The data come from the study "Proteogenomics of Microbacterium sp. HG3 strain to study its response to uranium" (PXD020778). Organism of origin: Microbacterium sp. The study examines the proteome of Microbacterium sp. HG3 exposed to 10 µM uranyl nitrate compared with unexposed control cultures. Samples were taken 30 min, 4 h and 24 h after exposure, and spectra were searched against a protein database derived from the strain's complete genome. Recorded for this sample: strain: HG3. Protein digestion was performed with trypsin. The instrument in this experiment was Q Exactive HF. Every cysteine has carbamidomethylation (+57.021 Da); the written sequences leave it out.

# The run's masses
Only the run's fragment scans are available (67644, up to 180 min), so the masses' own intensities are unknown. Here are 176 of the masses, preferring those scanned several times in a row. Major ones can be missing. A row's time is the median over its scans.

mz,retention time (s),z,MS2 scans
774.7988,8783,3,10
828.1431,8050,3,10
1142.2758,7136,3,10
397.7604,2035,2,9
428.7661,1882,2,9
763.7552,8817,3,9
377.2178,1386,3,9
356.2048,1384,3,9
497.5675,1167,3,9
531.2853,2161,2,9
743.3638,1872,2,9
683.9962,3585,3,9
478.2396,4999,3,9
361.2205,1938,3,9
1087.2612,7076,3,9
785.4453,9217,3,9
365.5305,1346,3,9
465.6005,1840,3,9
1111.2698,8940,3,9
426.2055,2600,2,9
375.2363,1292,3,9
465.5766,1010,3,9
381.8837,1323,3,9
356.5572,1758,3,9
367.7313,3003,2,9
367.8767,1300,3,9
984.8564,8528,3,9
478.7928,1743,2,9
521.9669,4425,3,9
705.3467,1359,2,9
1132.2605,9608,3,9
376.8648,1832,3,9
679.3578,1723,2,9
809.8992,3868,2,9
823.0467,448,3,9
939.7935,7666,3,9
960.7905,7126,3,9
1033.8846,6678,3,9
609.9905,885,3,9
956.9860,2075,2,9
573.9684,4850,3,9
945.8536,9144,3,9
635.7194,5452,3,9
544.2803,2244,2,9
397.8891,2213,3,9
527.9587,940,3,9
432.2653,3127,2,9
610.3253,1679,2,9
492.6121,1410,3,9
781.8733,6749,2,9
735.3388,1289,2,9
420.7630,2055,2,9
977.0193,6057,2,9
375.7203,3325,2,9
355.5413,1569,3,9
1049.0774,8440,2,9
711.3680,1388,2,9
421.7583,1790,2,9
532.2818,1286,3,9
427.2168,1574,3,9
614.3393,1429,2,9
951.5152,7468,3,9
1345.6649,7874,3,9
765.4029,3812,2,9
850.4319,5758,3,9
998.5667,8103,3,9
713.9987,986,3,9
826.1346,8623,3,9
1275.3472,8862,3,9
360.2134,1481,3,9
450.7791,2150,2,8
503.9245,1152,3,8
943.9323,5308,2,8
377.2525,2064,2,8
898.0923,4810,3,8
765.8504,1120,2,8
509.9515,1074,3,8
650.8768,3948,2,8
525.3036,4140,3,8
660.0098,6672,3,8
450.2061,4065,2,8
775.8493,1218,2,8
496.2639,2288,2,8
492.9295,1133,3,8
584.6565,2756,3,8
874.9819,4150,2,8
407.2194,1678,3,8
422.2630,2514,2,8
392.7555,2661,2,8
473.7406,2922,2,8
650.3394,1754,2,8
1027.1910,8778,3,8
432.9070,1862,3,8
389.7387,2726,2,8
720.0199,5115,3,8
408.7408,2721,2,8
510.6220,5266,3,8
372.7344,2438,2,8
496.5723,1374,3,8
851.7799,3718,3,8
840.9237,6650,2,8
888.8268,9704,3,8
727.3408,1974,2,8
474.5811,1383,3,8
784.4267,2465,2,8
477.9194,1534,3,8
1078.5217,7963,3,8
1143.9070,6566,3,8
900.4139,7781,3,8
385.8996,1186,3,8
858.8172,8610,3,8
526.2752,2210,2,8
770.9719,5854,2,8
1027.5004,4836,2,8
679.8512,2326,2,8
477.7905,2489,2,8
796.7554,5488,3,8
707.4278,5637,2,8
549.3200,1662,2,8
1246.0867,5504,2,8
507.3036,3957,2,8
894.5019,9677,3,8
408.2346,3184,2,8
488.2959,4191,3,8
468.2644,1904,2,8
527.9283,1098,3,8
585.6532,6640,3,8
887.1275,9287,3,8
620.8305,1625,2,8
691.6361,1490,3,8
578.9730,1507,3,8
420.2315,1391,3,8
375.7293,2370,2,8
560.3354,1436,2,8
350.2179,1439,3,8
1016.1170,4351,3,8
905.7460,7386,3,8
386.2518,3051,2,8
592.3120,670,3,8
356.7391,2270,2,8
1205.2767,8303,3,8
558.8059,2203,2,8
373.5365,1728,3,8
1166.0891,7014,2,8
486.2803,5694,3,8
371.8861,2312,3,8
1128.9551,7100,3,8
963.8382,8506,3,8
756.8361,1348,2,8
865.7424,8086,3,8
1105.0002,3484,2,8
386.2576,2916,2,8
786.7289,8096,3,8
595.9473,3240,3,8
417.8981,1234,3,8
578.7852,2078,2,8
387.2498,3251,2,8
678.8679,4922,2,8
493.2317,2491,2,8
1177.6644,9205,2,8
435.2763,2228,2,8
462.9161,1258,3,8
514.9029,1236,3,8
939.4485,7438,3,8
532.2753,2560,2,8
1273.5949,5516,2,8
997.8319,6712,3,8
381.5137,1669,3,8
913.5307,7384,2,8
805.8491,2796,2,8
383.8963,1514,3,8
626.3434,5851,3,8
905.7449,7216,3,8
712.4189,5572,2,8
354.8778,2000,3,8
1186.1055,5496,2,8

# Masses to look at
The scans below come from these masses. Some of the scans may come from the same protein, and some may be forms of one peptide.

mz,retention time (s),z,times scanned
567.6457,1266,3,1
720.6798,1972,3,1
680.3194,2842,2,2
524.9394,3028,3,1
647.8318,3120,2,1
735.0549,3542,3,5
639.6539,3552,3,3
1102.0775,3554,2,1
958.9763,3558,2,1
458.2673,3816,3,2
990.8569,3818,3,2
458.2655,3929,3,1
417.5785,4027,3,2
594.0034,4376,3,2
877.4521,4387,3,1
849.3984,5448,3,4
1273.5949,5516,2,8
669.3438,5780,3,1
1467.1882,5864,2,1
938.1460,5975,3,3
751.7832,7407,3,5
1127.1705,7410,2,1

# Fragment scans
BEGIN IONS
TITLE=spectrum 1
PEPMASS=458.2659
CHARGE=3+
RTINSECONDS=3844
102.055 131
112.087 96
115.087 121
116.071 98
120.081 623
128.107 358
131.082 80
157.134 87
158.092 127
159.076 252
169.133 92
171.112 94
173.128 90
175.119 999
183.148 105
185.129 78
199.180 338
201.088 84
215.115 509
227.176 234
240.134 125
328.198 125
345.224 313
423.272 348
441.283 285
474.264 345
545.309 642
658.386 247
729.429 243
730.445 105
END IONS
Possible identities:
- ASVVSTVALAEVAR | 0.99
Peaks accounted for: y1+ at 175.119 | y5+ at 545.309 | y4+ at 474.264 | y3+ at 345.224 | b2+ at 159.076 | y6+ at 658.386 | y7+ at 729.429 | Imm-E at 102.055 | y1-NH3+ at 158.092 | y3-NH3+ at 328.198 | b3-H2O+ at 240.134 | Imm-R-NH3 at 112.087 | int(VA) at 171.112 | int(AL-CO) at 157.134 | int(AE) at 201.088 | a2+ at 131.082 | int(AL) at 185.129

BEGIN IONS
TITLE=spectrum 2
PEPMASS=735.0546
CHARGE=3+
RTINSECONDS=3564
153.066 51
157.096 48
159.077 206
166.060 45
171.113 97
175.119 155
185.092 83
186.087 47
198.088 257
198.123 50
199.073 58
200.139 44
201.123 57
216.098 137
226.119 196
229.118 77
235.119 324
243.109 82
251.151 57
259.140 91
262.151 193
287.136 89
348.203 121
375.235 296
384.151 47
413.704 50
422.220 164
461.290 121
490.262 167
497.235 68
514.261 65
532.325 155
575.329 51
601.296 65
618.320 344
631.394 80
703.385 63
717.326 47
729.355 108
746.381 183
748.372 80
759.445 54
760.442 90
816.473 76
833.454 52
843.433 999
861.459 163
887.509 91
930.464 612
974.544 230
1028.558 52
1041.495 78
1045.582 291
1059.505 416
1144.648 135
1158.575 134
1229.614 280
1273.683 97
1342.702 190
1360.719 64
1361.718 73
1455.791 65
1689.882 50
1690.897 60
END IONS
Possible identities:
- ASGANLPHLIAVESPQQDISR | 0.99
Peaks accounted for: y7+ at 843.433 | y8+ at 930.464 | y9+ at 1059.505 | y5+ at 618.320 | int(PH) at 235.119 | y3+ at 375.235 | b11+ at 1045.582 | y11+ at 1229.614 | b3-H2O+ at 198.088 | b10+ at 974.544 | b2+ at 159.077 | int(PQ) at 226.119 | y2+ at 262.151 | y12+ at 1342.702 | y6+ at 746.381 | y4+ at 490.262 | y7++ at 422.220 | b9+ at 861.459 | y1+ at 175.119 | int(PHLIA) at 532.325 | b3+ at 216.098 | b12+ at 1144.648 | y10+ at 1158.575 | int(LPH) at 348.203 | int(LPHL) at 461.290 | y6-NH3+ at 729.355 | int(AV) at 171.113 | b13+ at 1273.683 | a4+ at 259.140 | b4+ at 287.136 | int(SP) at 185.092 | int(GAN) at 243.109 | int(PHLIAV) at 631.394 | b8+ at 748.372 | y9-H2O+ at 1041.495 | int(VE) at 229.118 | b14+ 13C at 1361.718 | b6-NH3+ at 497.235 | y5-NH3+ at 601.296 | y13+ at 1455.791 | b6+ at 514.261 | b14+ at 1360.719 | y15+ 13C at 1690.897 | int(HL) at 251.151 | int(IS) at 201.123 | b11-NH3+ at 1028.558 | y15+ at 1689.882 | int(PQ-CO) at 198.123 | y7-NH3++ at 413.704 | int(SP-CO) at 157.096 | b5-NH3+ at 384.151 | int(AN) at 186.087

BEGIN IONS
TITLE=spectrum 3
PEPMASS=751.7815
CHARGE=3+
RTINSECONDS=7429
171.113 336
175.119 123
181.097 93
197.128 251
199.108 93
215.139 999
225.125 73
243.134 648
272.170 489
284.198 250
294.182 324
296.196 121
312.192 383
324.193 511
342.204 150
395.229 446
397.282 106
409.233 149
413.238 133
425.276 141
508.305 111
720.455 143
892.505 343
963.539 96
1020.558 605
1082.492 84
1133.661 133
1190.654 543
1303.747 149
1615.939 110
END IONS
Possible identities:
- ELVALLPTLLGLGAGDIVVHPR | 0.99
Peaks accounted for: a2+ at 215.139 | b2+ at 243.134 | y10+ at 1020.558 | y12+ at 1190.654 | b3-H2O+ at 324.193 | y2+ at 272.170 | b4-H2O+ at 395.229 | int(LPT) at 312.192 | y8+ at 892.505 | int(VA) at 171.113 | int(LPT-H2O) at 294.182 | int(LVA) at 284.198 | b3+ at 342.204 | y3+ at 409.233 | y13+ at 1303.747 | y6+ at 720.455 | int(LLPT) at 425.276 | b4+ at 413.238 | y11+ at 1133.661 | y1+ at 175.119 | y4+ at 508.305 | int(LVAL) at 397.282 | y9+ at 963.539 | int(PT-H2O) at 181.097 | int(PT) at 199.108 | b2-H2O+ at 225.125

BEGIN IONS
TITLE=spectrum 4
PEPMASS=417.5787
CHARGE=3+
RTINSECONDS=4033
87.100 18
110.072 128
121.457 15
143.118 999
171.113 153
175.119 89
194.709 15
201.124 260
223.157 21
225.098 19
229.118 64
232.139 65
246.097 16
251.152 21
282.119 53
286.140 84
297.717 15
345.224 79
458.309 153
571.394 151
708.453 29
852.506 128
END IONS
Possible identities:
- GIDLGSHLLLGR | 0.99
Peaks accounted for: a2+ at 143.118 | int(ID-CO) at 201.124 | y4+ at 458.309 | b2+ at 171.113 | y5+ at 571.394 | Imm-H at 110.072 | y8+ at 852.506 | y1+ at 175.119 | b3+ at 286.140 | y3+ at 345.224 | y2+ at 232.139 | int(ID) at 229.118 | int(GSH) at 282.119 | y6+ at 708.453 | int(HL-CO) at 223.157 | int(HL) at 251.152 | int(SH) at 225.098

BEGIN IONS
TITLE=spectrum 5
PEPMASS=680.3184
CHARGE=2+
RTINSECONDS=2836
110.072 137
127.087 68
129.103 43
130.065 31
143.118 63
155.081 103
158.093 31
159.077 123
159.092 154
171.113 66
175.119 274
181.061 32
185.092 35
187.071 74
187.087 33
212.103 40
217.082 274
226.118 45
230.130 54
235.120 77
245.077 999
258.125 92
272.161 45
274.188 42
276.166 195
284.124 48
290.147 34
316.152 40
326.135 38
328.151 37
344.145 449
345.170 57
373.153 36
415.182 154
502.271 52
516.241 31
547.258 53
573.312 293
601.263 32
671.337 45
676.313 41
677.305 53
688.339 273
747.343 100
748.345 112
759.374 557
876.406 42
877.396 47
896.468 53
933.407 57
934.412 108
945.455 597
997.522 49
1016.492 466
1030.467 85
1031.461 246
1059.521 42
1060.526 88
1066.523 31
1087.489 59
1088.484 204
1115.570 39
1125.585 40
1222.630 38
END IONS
Possible identities:
- DEVAWADANNVR | 0.99
Peaks accounted for: b2+ at 245.077 | y8+ at 945.455 | y7+ at 759.374 | y9+ at 1016.492 | b3+ at 344.145 | y5+ at 573.312 | y1+ at 175.119 | a2+ at 217.082 | y6+ at 688.339 | Imm-W at 159.092 | b4+ at 415.182 | int(AW) at 258.125 | int(AD) at 187.071 | int(VA) at 171.113 | int(VA-CO) at 143.118 | int(AW-CO) at 230.130 | y4+ at 502.271 | y2+ at 274.188 | a3+ at 316.152 | y10+ at 1115.570 | b3-H2O+ at 326.135 | int(WAD) at 373.153 | b5+ at 601.263 | y1-NH3+ at 158.093
Probable co-eluting peptide: TGLGPGEAEAWDR [z=2] - b2+ at 159.077 | b3+ at 272.161 | y2+ at 290.147 | y6+ at 747.343 | y8+ at 933.407 | y9+ at 1030.467 | y10+ at 1087.489

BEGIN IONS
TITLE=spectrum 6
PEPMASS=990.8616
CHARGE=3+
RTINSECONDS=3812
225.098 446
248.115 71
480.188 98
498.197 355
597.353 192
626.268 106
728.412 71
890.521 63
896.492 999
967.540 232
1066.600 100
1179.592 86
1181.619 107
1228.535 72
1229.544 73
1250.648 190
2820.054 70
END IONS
Possible identities:
- ALRQQPPVSSDAPTEVLDVAPAPAAASVGR | 0.90
Peaks accounted for: y10+ at 896.492 | y11+ at 967.540 | b5+ at 597.353 | b12+ at 1250.648 | y13+ at 1181.619 | y12+ at 1066.600 | b11+ at 1179.592 | y8+ at 728.412 | b8+ at 890.521

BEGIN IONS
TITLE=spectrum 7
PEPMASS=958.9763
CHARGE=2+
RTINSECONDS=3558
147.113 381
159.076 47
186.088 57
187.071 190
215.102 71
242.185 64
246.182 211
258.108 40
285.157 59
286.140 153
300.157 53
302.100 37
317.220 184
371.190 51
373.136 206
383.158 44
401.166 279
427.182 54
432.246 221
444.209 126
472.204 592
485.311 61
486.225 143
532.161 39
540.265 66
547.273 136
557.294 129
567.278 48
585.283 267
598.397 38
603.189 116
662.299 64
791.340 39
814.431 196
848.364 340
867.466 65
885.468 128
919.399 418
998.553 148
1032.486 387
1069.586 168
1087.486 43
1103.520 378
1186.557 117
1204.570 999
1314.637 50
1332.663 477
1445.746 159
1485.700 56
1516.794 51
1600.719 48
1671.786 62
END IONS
Possible identities:
- ADVDALKTALAGEDDDAVK | 0.99
Peaks accounted for: y12+ at 1204.570 | b5+ at 472.204 | y13+ at 1332.663 | y9+ at 919.399 | y10+ at 1032.486 | y1+ at 147.113 | y11+ at 1103.520 | y8+ at 848.364 | b4+ at 401.166 | b6+ at 585.283 | y4+ at 432.246 | y2+ at 246.182 | int(AGED) at 373.136 | b8+ at 814.431 | b2+ at 187.071 | y3+ at 317.220 | b11+ at 1069.586 | y14+ at 1445.746 | b3+ at 286.140 | b10+ at 998.553 | y5+ at 547.273 | a6+ at 557.294 | b9+ at 885.468 | a5+ at 444.209 | y12-H2O+ at 1186.557 | int(DV) at 215.102 | b9-H2O+ at 867.466 | y6+ at 662.299 | int(LK) at 242.185 | b17+ at 1671.786 | b15+ at 1485.700 | int(DAL) at 300.157 | int(LAGE) at 371.190 | y15+ at 1516.794 | b16+ at 1600.719 | b6-H2O+ at 567.278 | a2+ at 159.076 | b4-H2O+ at 383.158 | int(AGE) at 258.108 | y7+ at 791.340 | int(GED) at 302.100

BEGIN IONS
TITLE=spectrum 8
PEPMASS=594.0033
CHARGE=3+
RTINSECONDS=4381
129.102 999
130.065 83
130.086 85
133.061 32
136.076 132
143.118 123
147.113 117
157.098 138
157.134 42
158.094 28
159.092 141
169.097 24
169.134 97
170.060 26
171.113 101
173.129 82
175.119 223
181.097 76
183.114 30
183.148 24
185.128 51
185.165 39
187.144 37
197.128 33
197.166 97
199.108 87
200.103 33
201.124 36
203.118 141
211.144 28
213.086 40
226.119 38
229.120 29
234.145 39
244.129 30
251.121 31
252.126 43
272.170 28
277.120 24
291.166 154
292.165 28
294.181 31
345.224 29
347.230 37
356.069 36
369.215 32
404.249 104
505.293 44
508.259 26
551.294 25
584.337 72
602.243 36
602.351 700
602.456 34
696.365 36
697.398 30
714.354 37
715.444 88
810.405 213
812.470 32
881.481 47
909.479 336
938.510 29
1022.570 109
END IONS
Possible identities:
- GVPDLRVDNVLPTIGSK | 0.99
Peaks accounted for: a2+ at 129.102 | y6+ at 602.351 | y3+ at 291.166 | b2+ at 157.098 | int(IG-CO) at 143.118 | y1+ at 147.113 | y4+ at 404.249 | int(IG) at 171.113 | int(VP-CO) at 169.134 | y7+ at 715.444 | int(PT) at 199.108 | y1-NH3+ at 130.086 | int(PT-H2O) at 181.097 | y6-H2O+ at 584.337 | y5+ at 505.293 | int(PD) at 213.086 | y2+ at 234.145 | int(DL-CO) at 201.124 | int(PDLRVD) at 696.365 | int(VP) at 197.128 | b7++ at 369.215 | y15++ at 812.470 | y13-H2O++ at 697.398 | int(DL) at 229.120 | int(LP) at 211.144 | int(LP-CO) at 183.148

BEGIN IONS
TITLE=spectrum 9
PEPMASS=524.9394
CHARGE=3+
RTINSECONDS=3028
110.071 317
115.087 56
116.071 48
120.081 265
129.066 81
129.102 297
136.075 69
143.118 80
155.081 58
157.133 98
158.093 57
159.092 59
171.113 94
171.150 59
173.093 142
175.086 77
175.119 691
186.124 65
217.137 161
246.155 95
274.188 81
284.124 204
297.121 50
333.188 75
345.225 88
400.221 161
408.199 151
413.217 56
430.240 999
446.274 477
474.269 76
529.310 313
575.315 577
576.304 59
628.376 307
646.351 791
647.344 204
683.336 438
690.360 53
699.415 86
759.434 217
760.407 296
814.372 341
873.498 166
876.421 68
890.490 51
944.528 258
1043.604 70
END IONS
Possible identities:
- GKVDPGEMLAETAVR | 0.99
Peaks accounted for: y6+ at 646.351 | y1+ at 175.119 | y5+ at 575.315 | y4+ at 446.274 | b7+ at 683.336 | b8+ at 814.372 | y7+ at 759.434 | int(PGE) at 284.124 | b4+ at 400.221 | int(TA) at 173.093 | int(AV) at 171.113 | y3+ at 345.225 | y2+ at 274.188 | int(AV-CO) at 143.118 | b2+ at 186.124 | int(PG) at 155.081 | y1-NH3+ at 158.093 | y8+ at 890.490
Probable co-eluting peptide: AAAGHPAALLAVVPTGR [z=3] - y3+ at 333.188 | b5+ at 408.199 | y4+ at 430.240 | y5+ at 529.310 | y6+ at 628.376 | y7+ at 699.415 | b9+ at 760.407 | b10+ at 873.498 | b11+ at 944.528 | b12+ at 1043.604

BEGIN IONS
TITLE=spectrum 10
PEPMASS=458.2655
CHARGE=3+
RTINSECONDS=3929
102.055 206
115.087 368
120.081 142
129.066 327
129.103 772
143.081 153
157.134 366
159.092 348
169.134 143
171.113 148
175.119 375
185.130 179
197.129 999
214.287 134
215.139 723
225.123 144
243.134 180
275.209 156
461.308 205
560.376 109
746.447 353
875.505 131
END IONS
Possible identities:
- EIAALEWVSVKK | 0.99
Peaks accounted for: y1-H2O+ at 129.103 | a2+ at 215.139 | y6+ at 746.447 | Imm-W at 159.092 | a1+ at 102.055 | y4+ at 461.308 | b2+ at 243.134 | y2+ at 275.209 | b2-H2O+ at 225.123 | y7+ at 875.505 | y5+ at 560.376

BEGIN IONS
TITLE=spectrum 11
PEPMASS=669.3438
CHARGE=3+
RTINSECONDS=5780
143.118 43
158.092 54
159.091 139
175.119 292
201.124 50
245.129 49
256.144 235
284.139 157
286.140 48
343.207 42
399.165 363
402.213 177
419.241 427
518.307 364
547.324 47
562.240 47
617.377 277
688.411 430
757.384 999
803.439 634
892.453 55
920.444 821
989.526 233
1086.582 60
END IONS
Possible identities:
- SVRDLADYPWDAVVPFR | 0.99
Peaks accounted for: b7+ at 757.384 | b8+ at 920.444 | y7+ at 803.439 | y6+ at 688.411 | y3+ at 419.241 | y4+ at 518.307 | int(PWD) at 399.165 | y1+ at 175.119 | y5+ at 617.377 | int(PW-CO) at 256.144 | y8+ at 989.526 | y3-NH3+ at 402.213 | int(PW) at 284.139 | Imm-W at 159.091 | y9+ at 1086.582 | a8+ at 892.453 | y1-NH3+ at 158.092 | int(PF) at 245.129 | int(DAV) at 286.140 | b3+ at 343.207

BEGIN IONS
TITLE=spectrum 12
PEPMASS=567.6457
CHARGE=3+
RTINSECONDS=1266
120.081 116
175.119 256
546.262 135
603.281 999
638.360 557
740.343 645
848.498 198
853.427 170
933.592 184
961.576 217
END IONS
Possible identities:
- GRVPVEPLLHGGGQER | 0.90
Peaks accounted for: y6+ at 603.281 | y7+ at 740.343 | b6+ at 638.360 | y1+ at 175.119 | b9+ at 961.576 | b8+ at 848.498 | a9+ at 933.592 | y8+ at 853.427 | y5+ at 546.262

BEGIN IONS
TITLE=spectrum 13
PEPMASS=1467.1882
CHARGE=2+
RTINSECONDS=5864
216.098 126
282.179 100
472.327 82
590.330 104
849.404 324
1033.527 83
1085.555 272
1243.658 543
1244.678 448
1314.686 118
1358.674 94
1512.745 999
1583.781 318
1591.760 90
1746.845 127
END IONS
Possible identities:
- YWAAQGGPVEQYAPGSWGPASADDLLAR | 0.60
- anything else | 0.40
Peaks accounted for: y15+ at 1512.745 | y16+ at 1583.781 | y11+ at 1085.555 | y17+ at 1746.845 | y13+ at 1358.674 | y4+ at 472.327

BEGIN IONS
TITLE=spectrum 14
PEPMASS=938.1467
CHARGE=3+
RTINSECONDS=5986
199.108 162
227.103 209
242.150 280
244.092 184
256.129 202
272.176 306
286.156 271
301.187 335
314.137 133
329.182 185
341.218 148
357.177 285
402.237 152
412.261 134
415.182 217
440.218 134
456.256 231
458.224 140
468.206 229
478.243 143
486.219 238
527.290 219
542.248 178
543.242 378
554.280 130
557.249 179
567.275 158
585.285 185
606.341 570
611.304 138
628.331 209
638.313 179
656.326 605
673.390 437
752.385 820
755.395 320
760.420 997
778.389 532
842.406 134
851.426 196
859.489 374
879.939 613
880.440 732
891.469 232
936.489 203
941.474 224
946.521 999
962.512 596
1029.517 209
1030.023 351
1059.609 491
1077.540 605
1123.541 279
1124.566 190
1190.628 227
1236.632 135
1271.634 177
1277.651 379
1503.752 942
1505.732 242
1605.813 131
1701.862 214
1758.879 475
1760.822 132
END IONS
Possible identities:
- AVEDAGLVWIGPTPESIDALGDKMTAR | 0.99
Peaks accounted for: y14+ at 1503.752 | y14++ at 752.385 | y17++ 13C at 880.440 | y17++ at 879.939 | b7+ at 656.326 | y10+ at 1077.540 | y9+ at 962.512 | y5+ at 606.341 | y7+ at 778.389 | y17+ at 1758.879 | y12+ at 1277.651 | b6+ at 543.242 | y19++ 13C at 1030.023 | b8+ at 755.395 | int(DAGL) at 357.177 | int(AGL) at 242.150 | int(VW) at 286.156 | b5+ at 486.219 | y8+ at 891.469 | b5-H2O+ at 468.206 | y11+ at 1190.628 | b9+ at 941.474 | b4+ at 415.182 | y16+ at 1701.862 | y19++ at 1029.517 | int(PE) at 227.103 | a7+ at 628.331 | y18++ at 936.489 | int(GPT) at 256.129 | y16++ at 851.426 | int(DAG) at 244.092 | b7-H2O+ at 638.313 | int(PESID) at 542.248 | int(PT) at 199.108 | int(AGLV) at 341.218 | y4+ at 478.243 | a5+ at 458.224 | int(PES) at 314.137

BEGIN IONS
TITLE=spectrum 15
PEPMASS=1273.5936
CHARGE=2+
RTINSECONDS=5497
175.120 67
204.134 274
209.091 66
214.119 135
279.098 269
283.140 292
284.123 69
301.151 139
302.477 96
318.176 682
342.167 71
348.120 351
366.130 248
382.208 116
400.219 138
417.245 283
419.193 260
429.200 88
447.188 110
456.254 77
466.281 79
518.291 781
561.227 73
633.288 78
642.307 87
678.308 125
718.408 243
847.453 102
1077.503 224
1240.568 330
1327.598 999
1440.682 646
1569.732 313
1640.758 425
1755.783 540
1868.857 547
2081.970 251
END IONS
Possible identities:
- YDSVGGVLDAEISYDDESITVNGK | 0.90
- YDSVGGVLDAEISYDEDSITVNGK | 0.10
Another sequence also explains some of the peaks.
Peaks accounted for under the best match: y12+ at 1327.598 | y5+ at 518.291 | y3+ at 318.176 | y13+ at 1440.682 | y17+ at 1868.857 | y16+ at 1755.783 | y15+ at 1640.758 | b3-H2O+ at 348.120 | y11+ at 1240.568 | y14+ at 1569.732 | y4+ at 417.245 | y2+ at 204.134 | b2+ at 279.098 | y20+ at 2081.970 | b3+ at 366.130 | y7+ at 718.408 | y10+ at 1077.503 | y3-NH3+ at 301.151 | y4-NH3+ at 400.219 | int(VN) at 214.119 | b7+ at 678.308 | b4-H2O+ at 447.188 | y8+ at 847.453 | int(LDAE) at 429.200 | b6-H2O+ at 561.227

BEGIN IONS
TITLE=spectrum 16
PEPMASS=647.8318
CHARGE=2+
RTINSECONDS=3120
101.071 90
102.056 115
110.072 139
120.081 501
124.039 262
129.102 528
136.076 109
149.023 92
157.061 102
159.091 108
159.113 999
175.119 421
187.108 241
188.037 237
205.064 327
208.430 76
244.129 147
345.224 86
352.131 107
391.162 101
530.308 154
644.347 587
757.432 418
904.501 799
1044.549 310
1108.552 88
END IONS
Possible identities:
- SVGM[Oxidation]FLNGQGIR | 0.99
Peaks accounted for: a2+ at 159.113 | y8+ at 904.501 | y6+ at 644.347 | Imm-F at 120.081 | y1+ at 175.119 | y7+ at 757.432 | int(GM[Oxidation]) at 205.064 | b2+ at 187.108 | y5+ at 530.308 | b3+ at 244.129 | int(GM[Oxidation]F) at 352.131 | b4+ at 391.162 | Imm-Q at 101.071 | y10+ at 1108.552 | y3+ at 345.224

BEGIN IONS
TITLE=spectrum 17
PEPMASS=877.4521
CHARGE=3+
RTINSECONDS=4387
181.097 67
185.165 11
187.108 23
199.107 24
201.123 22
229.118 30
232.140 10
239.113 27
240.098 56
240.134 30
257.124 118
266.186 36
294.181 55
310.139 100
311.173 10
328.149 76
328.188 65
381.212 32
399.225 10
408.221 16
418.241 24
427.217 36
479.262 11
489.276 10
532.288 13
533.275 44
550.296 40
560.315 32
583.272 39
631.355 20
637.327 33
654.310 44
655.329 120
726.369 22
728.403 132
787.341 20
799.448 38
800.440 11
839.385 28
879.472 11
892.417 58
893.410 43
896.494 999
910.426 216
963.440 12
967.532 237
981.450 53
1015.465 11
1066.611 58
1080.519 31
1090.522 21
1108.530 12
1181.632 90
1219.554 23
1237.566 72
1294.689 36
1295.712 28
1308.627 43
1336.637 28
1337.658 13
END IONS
Relative to scan 6, this peptide measures about 340.23 Da lighter. Recurring here: scan 6's y8+, y10+, y11+, y12+ and y13+. Shifted by that mass: scan 6's b5+ to 257.124 (b2+ here), b8+ to 550.296 (b5+ here), b12+ to 910.426 (b9+ here).
Possible identities:
- QQPPVSSDAPTEVLDVAPAPAAASVGR | 0.99
Peaks accounted for: y10+ at 896.494 | y11+ at 967.532 | b9+ at 910.426 | y8+ at 728.403 | int(PTEVLD) at 655.329 | b2+ at 257.124 | int(PTE-H2O) at 310.139 | y13+ at 1181.632 | int(PTE) at 328.149 | b12+ at 1237.566 | int(PT-H2O) at 181.097 | int(VLD) at 328.188 | b9-H2O+ at 892.417 | y12+ at 1066.611 | b2-NH3+ at 240.098 | int(PPV) at 294.181 | b5-NH3+ at 533.275 | b9-NH3+ at 893.410 | b5+ at 550.296 | int(PPVSSD) at 583.272 | y9+ at 799.448 | int(PTEV) at 427.217 | b6+ at 637.327 | y6+ at 560.315 | int(PPVS) at 381.212 | int(EV) at 229.118 | int(APA) at 240.134 | b13+ at 1336.637 | b8+ at 839.385 | b2-H2O+ at 239.113 | y4+ at 418.241 | int(PT) at 199.107 | int(VS) at 187.108 | b12-H2O+ at 1219.554 | int(EV-CO) at 201.123 | b11-H2O+ at 1090.522 | y7+ at 631.355 | int(PAPAA) at 408.221 | b5-H2O+ at 532.288 | b11+ at 1108.530 | y10-NH3+ at 879.472 | int(PAPAAA) at 479.262 | y5+ at 489.276 | int(APAA) at 311.173 | int(LDVA) at 399.225 | y2+ at 232.140

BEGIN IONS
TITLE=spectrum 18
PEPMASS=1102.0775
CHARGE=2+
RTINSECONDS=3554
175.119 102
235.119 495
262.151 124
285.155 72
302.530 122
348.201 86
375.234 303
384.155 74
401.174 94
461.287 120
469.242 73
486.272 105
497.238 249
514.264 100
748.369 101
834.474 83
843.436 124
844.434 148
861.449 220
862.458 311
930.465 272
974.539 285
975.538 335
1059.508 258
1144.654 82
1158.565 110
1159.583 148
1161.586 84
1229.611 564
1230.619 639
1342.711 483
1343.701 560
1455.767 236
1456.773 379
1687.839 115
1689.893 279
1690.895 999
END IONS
Same neutral mass as scan 2, in a different charge state and at about the same time. Recurring here: scan 2's y7+, y8+, y9+, y10+, y11+, y12+, y13+ and y15+.
Possible identities:
- ASGANLPHLIAVESPQQDISR | 0.99
Peaks accounted for: y11+ 13C at 1230.619 | y11+ at 1229.611 | b14-NH3+ at 1343.701 | int(PH) at 235.119 | y12+ at 1342.711 | y13+ 13C at 1456.773 | b10+ 13C at 975.538 | y3+ at 375.234 | b10+ at 974.539 | y15+ at 1689.893 | y8+ at 930.465 | y9+ at 1059.508 | b6-NH3+ at 497.238 | y13+ at 1455.767 | b9+ at 861.449 | b9-NH3+ at 844.434 | y7+ at 843.436 | y2+ at 262.151 | int(LPHL) at 461.287 | y10+ at 1158.565 | y1+ at 175.119 | b8+ at 748.369 | b6+ at 514.264 | b5+ at 401.174 | int(LPH) at 348.201 | b12+ at 1144.654 | b5-NH3+ at 384.155

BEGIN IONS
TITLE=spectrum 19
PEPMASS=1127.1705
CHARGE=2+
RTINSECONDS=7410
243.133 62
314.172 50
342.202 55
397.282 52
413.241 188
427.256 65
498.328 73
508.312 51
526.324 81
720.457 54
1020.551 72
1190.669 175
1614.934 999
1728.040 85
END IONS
Same neutral mass as scan 3, at another charge and at about the same time. The peaks in common include scan 3's b2+, b3+, b4+, y6+, y10+ and y12+.
Possible identities:
- ELVALLPTLLGLGAGDIVVHPR | 0.90
Peaks accounted for: y16+ at 1614.934 | b4+ at 413.241 | y12+ at 1190.669 | y17+ at 1728.040 | b5+ at 526.324 | a5+ at 498.328 | y10+ at 1020.551 | int(DIVV) at 427.256 | b2+ at 243.133 | b3+ at 342.202 | y6+ at 720.457 | int(LVAL) at 397.282 | b5-H2O+ at 508.312

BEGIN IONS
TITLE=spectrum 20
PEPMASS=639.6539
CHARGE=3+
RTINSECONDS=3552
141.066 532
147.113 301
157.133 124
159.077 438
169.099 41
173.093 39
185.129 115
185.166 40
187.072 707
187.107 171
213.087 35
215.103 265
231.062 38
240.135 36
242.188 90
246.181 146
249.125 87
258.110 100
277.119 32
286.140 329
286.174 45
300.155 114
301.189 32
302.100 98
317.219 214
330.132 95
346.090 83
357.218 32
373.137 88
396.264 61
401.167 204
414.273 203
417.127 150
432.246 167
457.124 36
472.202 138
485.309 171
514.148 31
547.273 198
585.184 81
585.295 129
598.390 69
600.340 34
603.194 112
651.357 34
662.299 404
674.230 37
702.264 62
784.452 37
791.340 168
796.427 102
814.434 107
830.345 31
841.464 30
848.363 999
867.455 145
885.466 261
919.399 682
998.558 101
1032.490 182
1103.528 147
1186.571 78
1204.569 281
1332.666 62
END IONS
Same neutral mass as scan 7, in a different charge state and at about the same time. Shared peaks include scan 7's y6+, y7+, y8+, y9+, y10+, y11+, y12+ and y13+.
Possible identities:
- ADVDALKTALAGEDDDAVK | 0.99
Peaks accounted for: y8+ at 848.363 | b2+ at 187.072 | y9+ at 919.399 | a2+ at 159.077 | y6+ at 662.299 | b3+ at 286.140 | y1+ at 147.113 | y12+ at 1204.569 | int(DV) at 215.103 | b9+ at 885.466 | y3+ at 317.219 | b4+ at 401.167 | int(ALKT) at 414.273 | y5+ at 547.273 | y10+ at 1032.490 | int(DV-CO) at 187.107 | y7+ at 791.340 | y4+ at 432.246 | int(GEDD) at 417.127 | y11+ at 1103.528 | y2+ at 246.181 | b9-H2O+ at 867.455 | b5+ at 472.202 | b6+ at 585.295 | int(AL-CO) at 157.133 | int(AL) at 185.129 | int(DAL) at 300.155 | b8+ at 814.434 | b8-H2O+ at 796.427 | b10+ at 998.558 | int(AGE) at 258.110 | int(GED) at 302.100 | int(DVD) at 330.132 | int(LK) at 242.188 | int(AGED) at 373.137 | int(DDD) at 346.090 | y12-H2O+ at 1186.571 | y13+ at 1332.666 | int(TAL) at 286.174 | int(TA) at 173.093 | int(DD) at 231.062 | int(KTA) at 301.189 | y8-H2O+ at 830.345

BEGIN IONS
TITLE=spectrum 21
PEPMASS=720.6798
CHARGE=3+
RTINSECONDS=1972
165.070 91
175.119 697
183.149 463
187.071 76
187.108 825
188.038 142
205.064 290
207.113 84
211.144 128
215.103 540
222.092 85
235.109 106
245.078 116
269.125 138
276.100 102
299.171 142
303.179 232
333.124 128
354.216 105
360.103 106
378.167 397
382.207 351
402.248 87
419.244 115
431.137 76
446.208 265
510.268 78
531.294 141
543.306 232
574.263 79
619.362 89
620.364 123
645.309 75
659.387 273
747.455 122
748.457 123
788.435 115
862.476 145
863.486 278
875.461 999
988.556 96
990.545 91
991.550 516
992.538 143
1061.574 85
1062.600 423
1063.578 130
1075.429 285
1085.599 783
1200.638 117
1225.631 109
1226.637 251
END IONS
Possible identities:
- AGLGM[Oxidation]QAADEDPISEKEVQR | 0.99
Peaks accounted for: y7+ at 875.461 | y9+ at 1085.599 | y1+ at 175.119 | b5-CH4SO+ at 382.207 | b11+ at 1075.429 | y5+ at 659.387 | b5+ at 446.208 | y2+ at 303.179 | y9++ at 543.306 | b4+ at 299.171 | y4+ at 531.294 | int(GM[Oxidation]Q) at 333.124 | y10+ at 1200.638 | y6+ at 788.435 | int(DED) at 360.103 | y8+ at 988.556 | y3+ at 402.248 | b6+ at 574.263 | b6-CH4SO+ at 510.268 | b7+ at 645.309
Probable co-eluting peptide: DVYAQDKTVIMR [z=2] - b2+ at 215.103 | b3+ at 378.167 | y3+ at 419.244 | y5+ at 619.362 | y6+ at 747.455 | y8+ at 990.545

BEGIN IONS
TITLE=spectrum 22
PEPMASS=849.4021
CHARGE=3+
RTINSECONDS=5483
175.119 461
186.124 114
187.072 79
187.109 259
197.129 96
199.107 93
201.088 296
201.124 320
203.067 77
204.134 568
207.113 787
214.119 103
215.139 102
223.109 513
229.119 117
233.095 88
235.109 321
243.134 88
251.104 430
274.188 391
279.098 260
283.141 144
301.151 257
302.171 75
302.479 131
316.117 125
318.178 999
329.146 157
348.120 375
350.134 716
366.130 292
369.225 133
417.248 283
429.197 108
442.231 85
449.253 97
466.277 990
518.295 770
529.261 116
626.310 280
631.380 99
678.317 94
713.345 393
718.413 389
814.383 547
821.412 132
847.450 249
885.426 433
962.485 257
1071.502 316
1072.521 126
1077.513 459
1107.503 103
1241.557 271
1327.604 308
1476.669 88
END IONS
The same neutral mass as scan 15, at another charge and at about the same time. The peaks in common include that scan's y2+, y3+, y4+, y5+, y7+, y8+, y10+ and y12+.
Possible identities:
- YDSVGGVLDAEISYDDESITVNGK | 0.95
Peaks accounted for: y3+ at 318.178 | y5+ at 518.295 | y2+ at 204.134 | y10+ at 1077.513 | a2+ at 251.104 | y7+ at 718.413 | b3-H2O+ at 348.120 | y12+ at 1327.604 | b3+ at 366.130 | y4+ at 417.248 | b2+ at 279.098 | y2-NH3+ at 187.109 | y3-NH3+ at 301.151 | y9+ at 962.485 | y8+ at 847.450 | int(DAE) at 316.117 | y2-H2O+ at 186.124 | int(LDAE) at 429.197 | int(VGG) at 214.119 | y6+ at 631.380 | b7+ at 678.317 | int(SIT) at 302.171
Probable co-eluting peptide: VTVNDPWGYGGSLEWATSCPPPR [z=3] - y1+ at 175.119 | b2+ at 201.124 | y3+ at 369.225 | y4+ at 466.277 | b5+ at 529.261 | y5+ at 626.310 | y6+ at 713.345 | y8+ at 885.426 | y9+ at 1071.502

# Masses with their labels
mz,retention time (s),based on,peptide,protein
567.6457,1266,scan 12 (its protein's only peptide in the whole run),GRVPVEPLLHGGGQER,Cysteine desulfurase family protein (A0AAJ5VEM5) (rests on one peptide)
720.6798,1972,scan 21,AGLGM[Oxidation]QAADEDPISEKEVQR,-
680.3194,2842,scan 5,DEVAWADANNVR,-
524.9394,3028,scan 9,GKVDPGEMLAETAVR,NUDIX hydrolase (A0ACD4B481)
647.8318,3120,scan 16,SVGM[Oxidation]FLNGQGIR,-
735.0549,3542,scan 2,ASGANLPHLIAVESPQQDISR,FHA domain-containing protein (A0A4Y4B4H0)
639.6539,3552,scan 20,ADVDALKTALAGEDDDAVK,-
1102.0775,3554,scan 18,ASGANLPHLIAVESPQQDISR,FHA domain-containing protein (A0A4Y4B4H0)
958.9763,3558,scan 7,ADVDALKTALAGEDDDAVK,-
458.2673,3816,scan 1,ASVVSTVALAEVAR,rnc
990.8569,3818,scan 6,ALRQQPPVSSDAPTEVLDVAPAPAAASVGR,FHA domain-containing protein (A0A4Y4B4H0)
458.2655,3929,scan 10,EIAALEWVSVKK,NUDIX hydrolase (A0ACD4B481)
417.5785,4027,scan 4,GIDLGSHLLLGR,rnc
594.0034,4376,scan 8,GVPDLRVDNVLPTIGSK,dapC
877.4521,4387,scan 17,QQPPVSSDAPTEVLDVAPAPAAASVGR,FHA domain-containing protein (A0A4Y4B4H0)
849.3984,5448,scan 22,YDSVGGVLDAEISYDDESITVNGK,-
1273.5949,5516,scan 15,YDSVGGVLDAEISYDDESITVNGK,-
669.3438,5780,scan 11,SVRDLADYPWDAVVPFR,dapC
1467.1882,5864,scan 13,YWAAQGGPVEQYAPGSWGPASADDLLAR (uncertain),-
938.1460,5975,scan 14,AVEDAGLVWIGPTPESIDALGDKMTAR,-
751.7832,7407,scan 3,ELVALLPTLLGLGAGDIVVHPR,dapC
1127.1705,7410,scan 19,ELVALLPTLLGLGAGDIVVHPR,dapC

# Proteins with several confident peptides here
- Scans 1 and 4: 2 peptides of Ribonuclease III (rnc, A0ACD4B1G0, Microbacterium maritypicum). These scans cover residues 72-97 of its 223 residues.
- Scans 2, 6, 17 and 18: 3 peptides of FHA domain-containing protein (MLI01_16200, A0A4Y4B4H0, Microbacterium maritypicum). These scans cover residues 271-300 and 326-346 of its 409 residues.
- Scans 3, 8, 11 and 19: 3 peptides of Aminotransferase (dapC, A0AAJ5V954, Microbacterium maritypicum). These scans cover residues 2-18 and 79-117 of its 374 residues.
- Scans 9 and 10: 2 peptides of NUDIX hydrolase (NMQ05_13755, A0ACD4B481, Microbacterium maritypicum). These scans cover residues 56-70 and 123-134 of its 329 residues.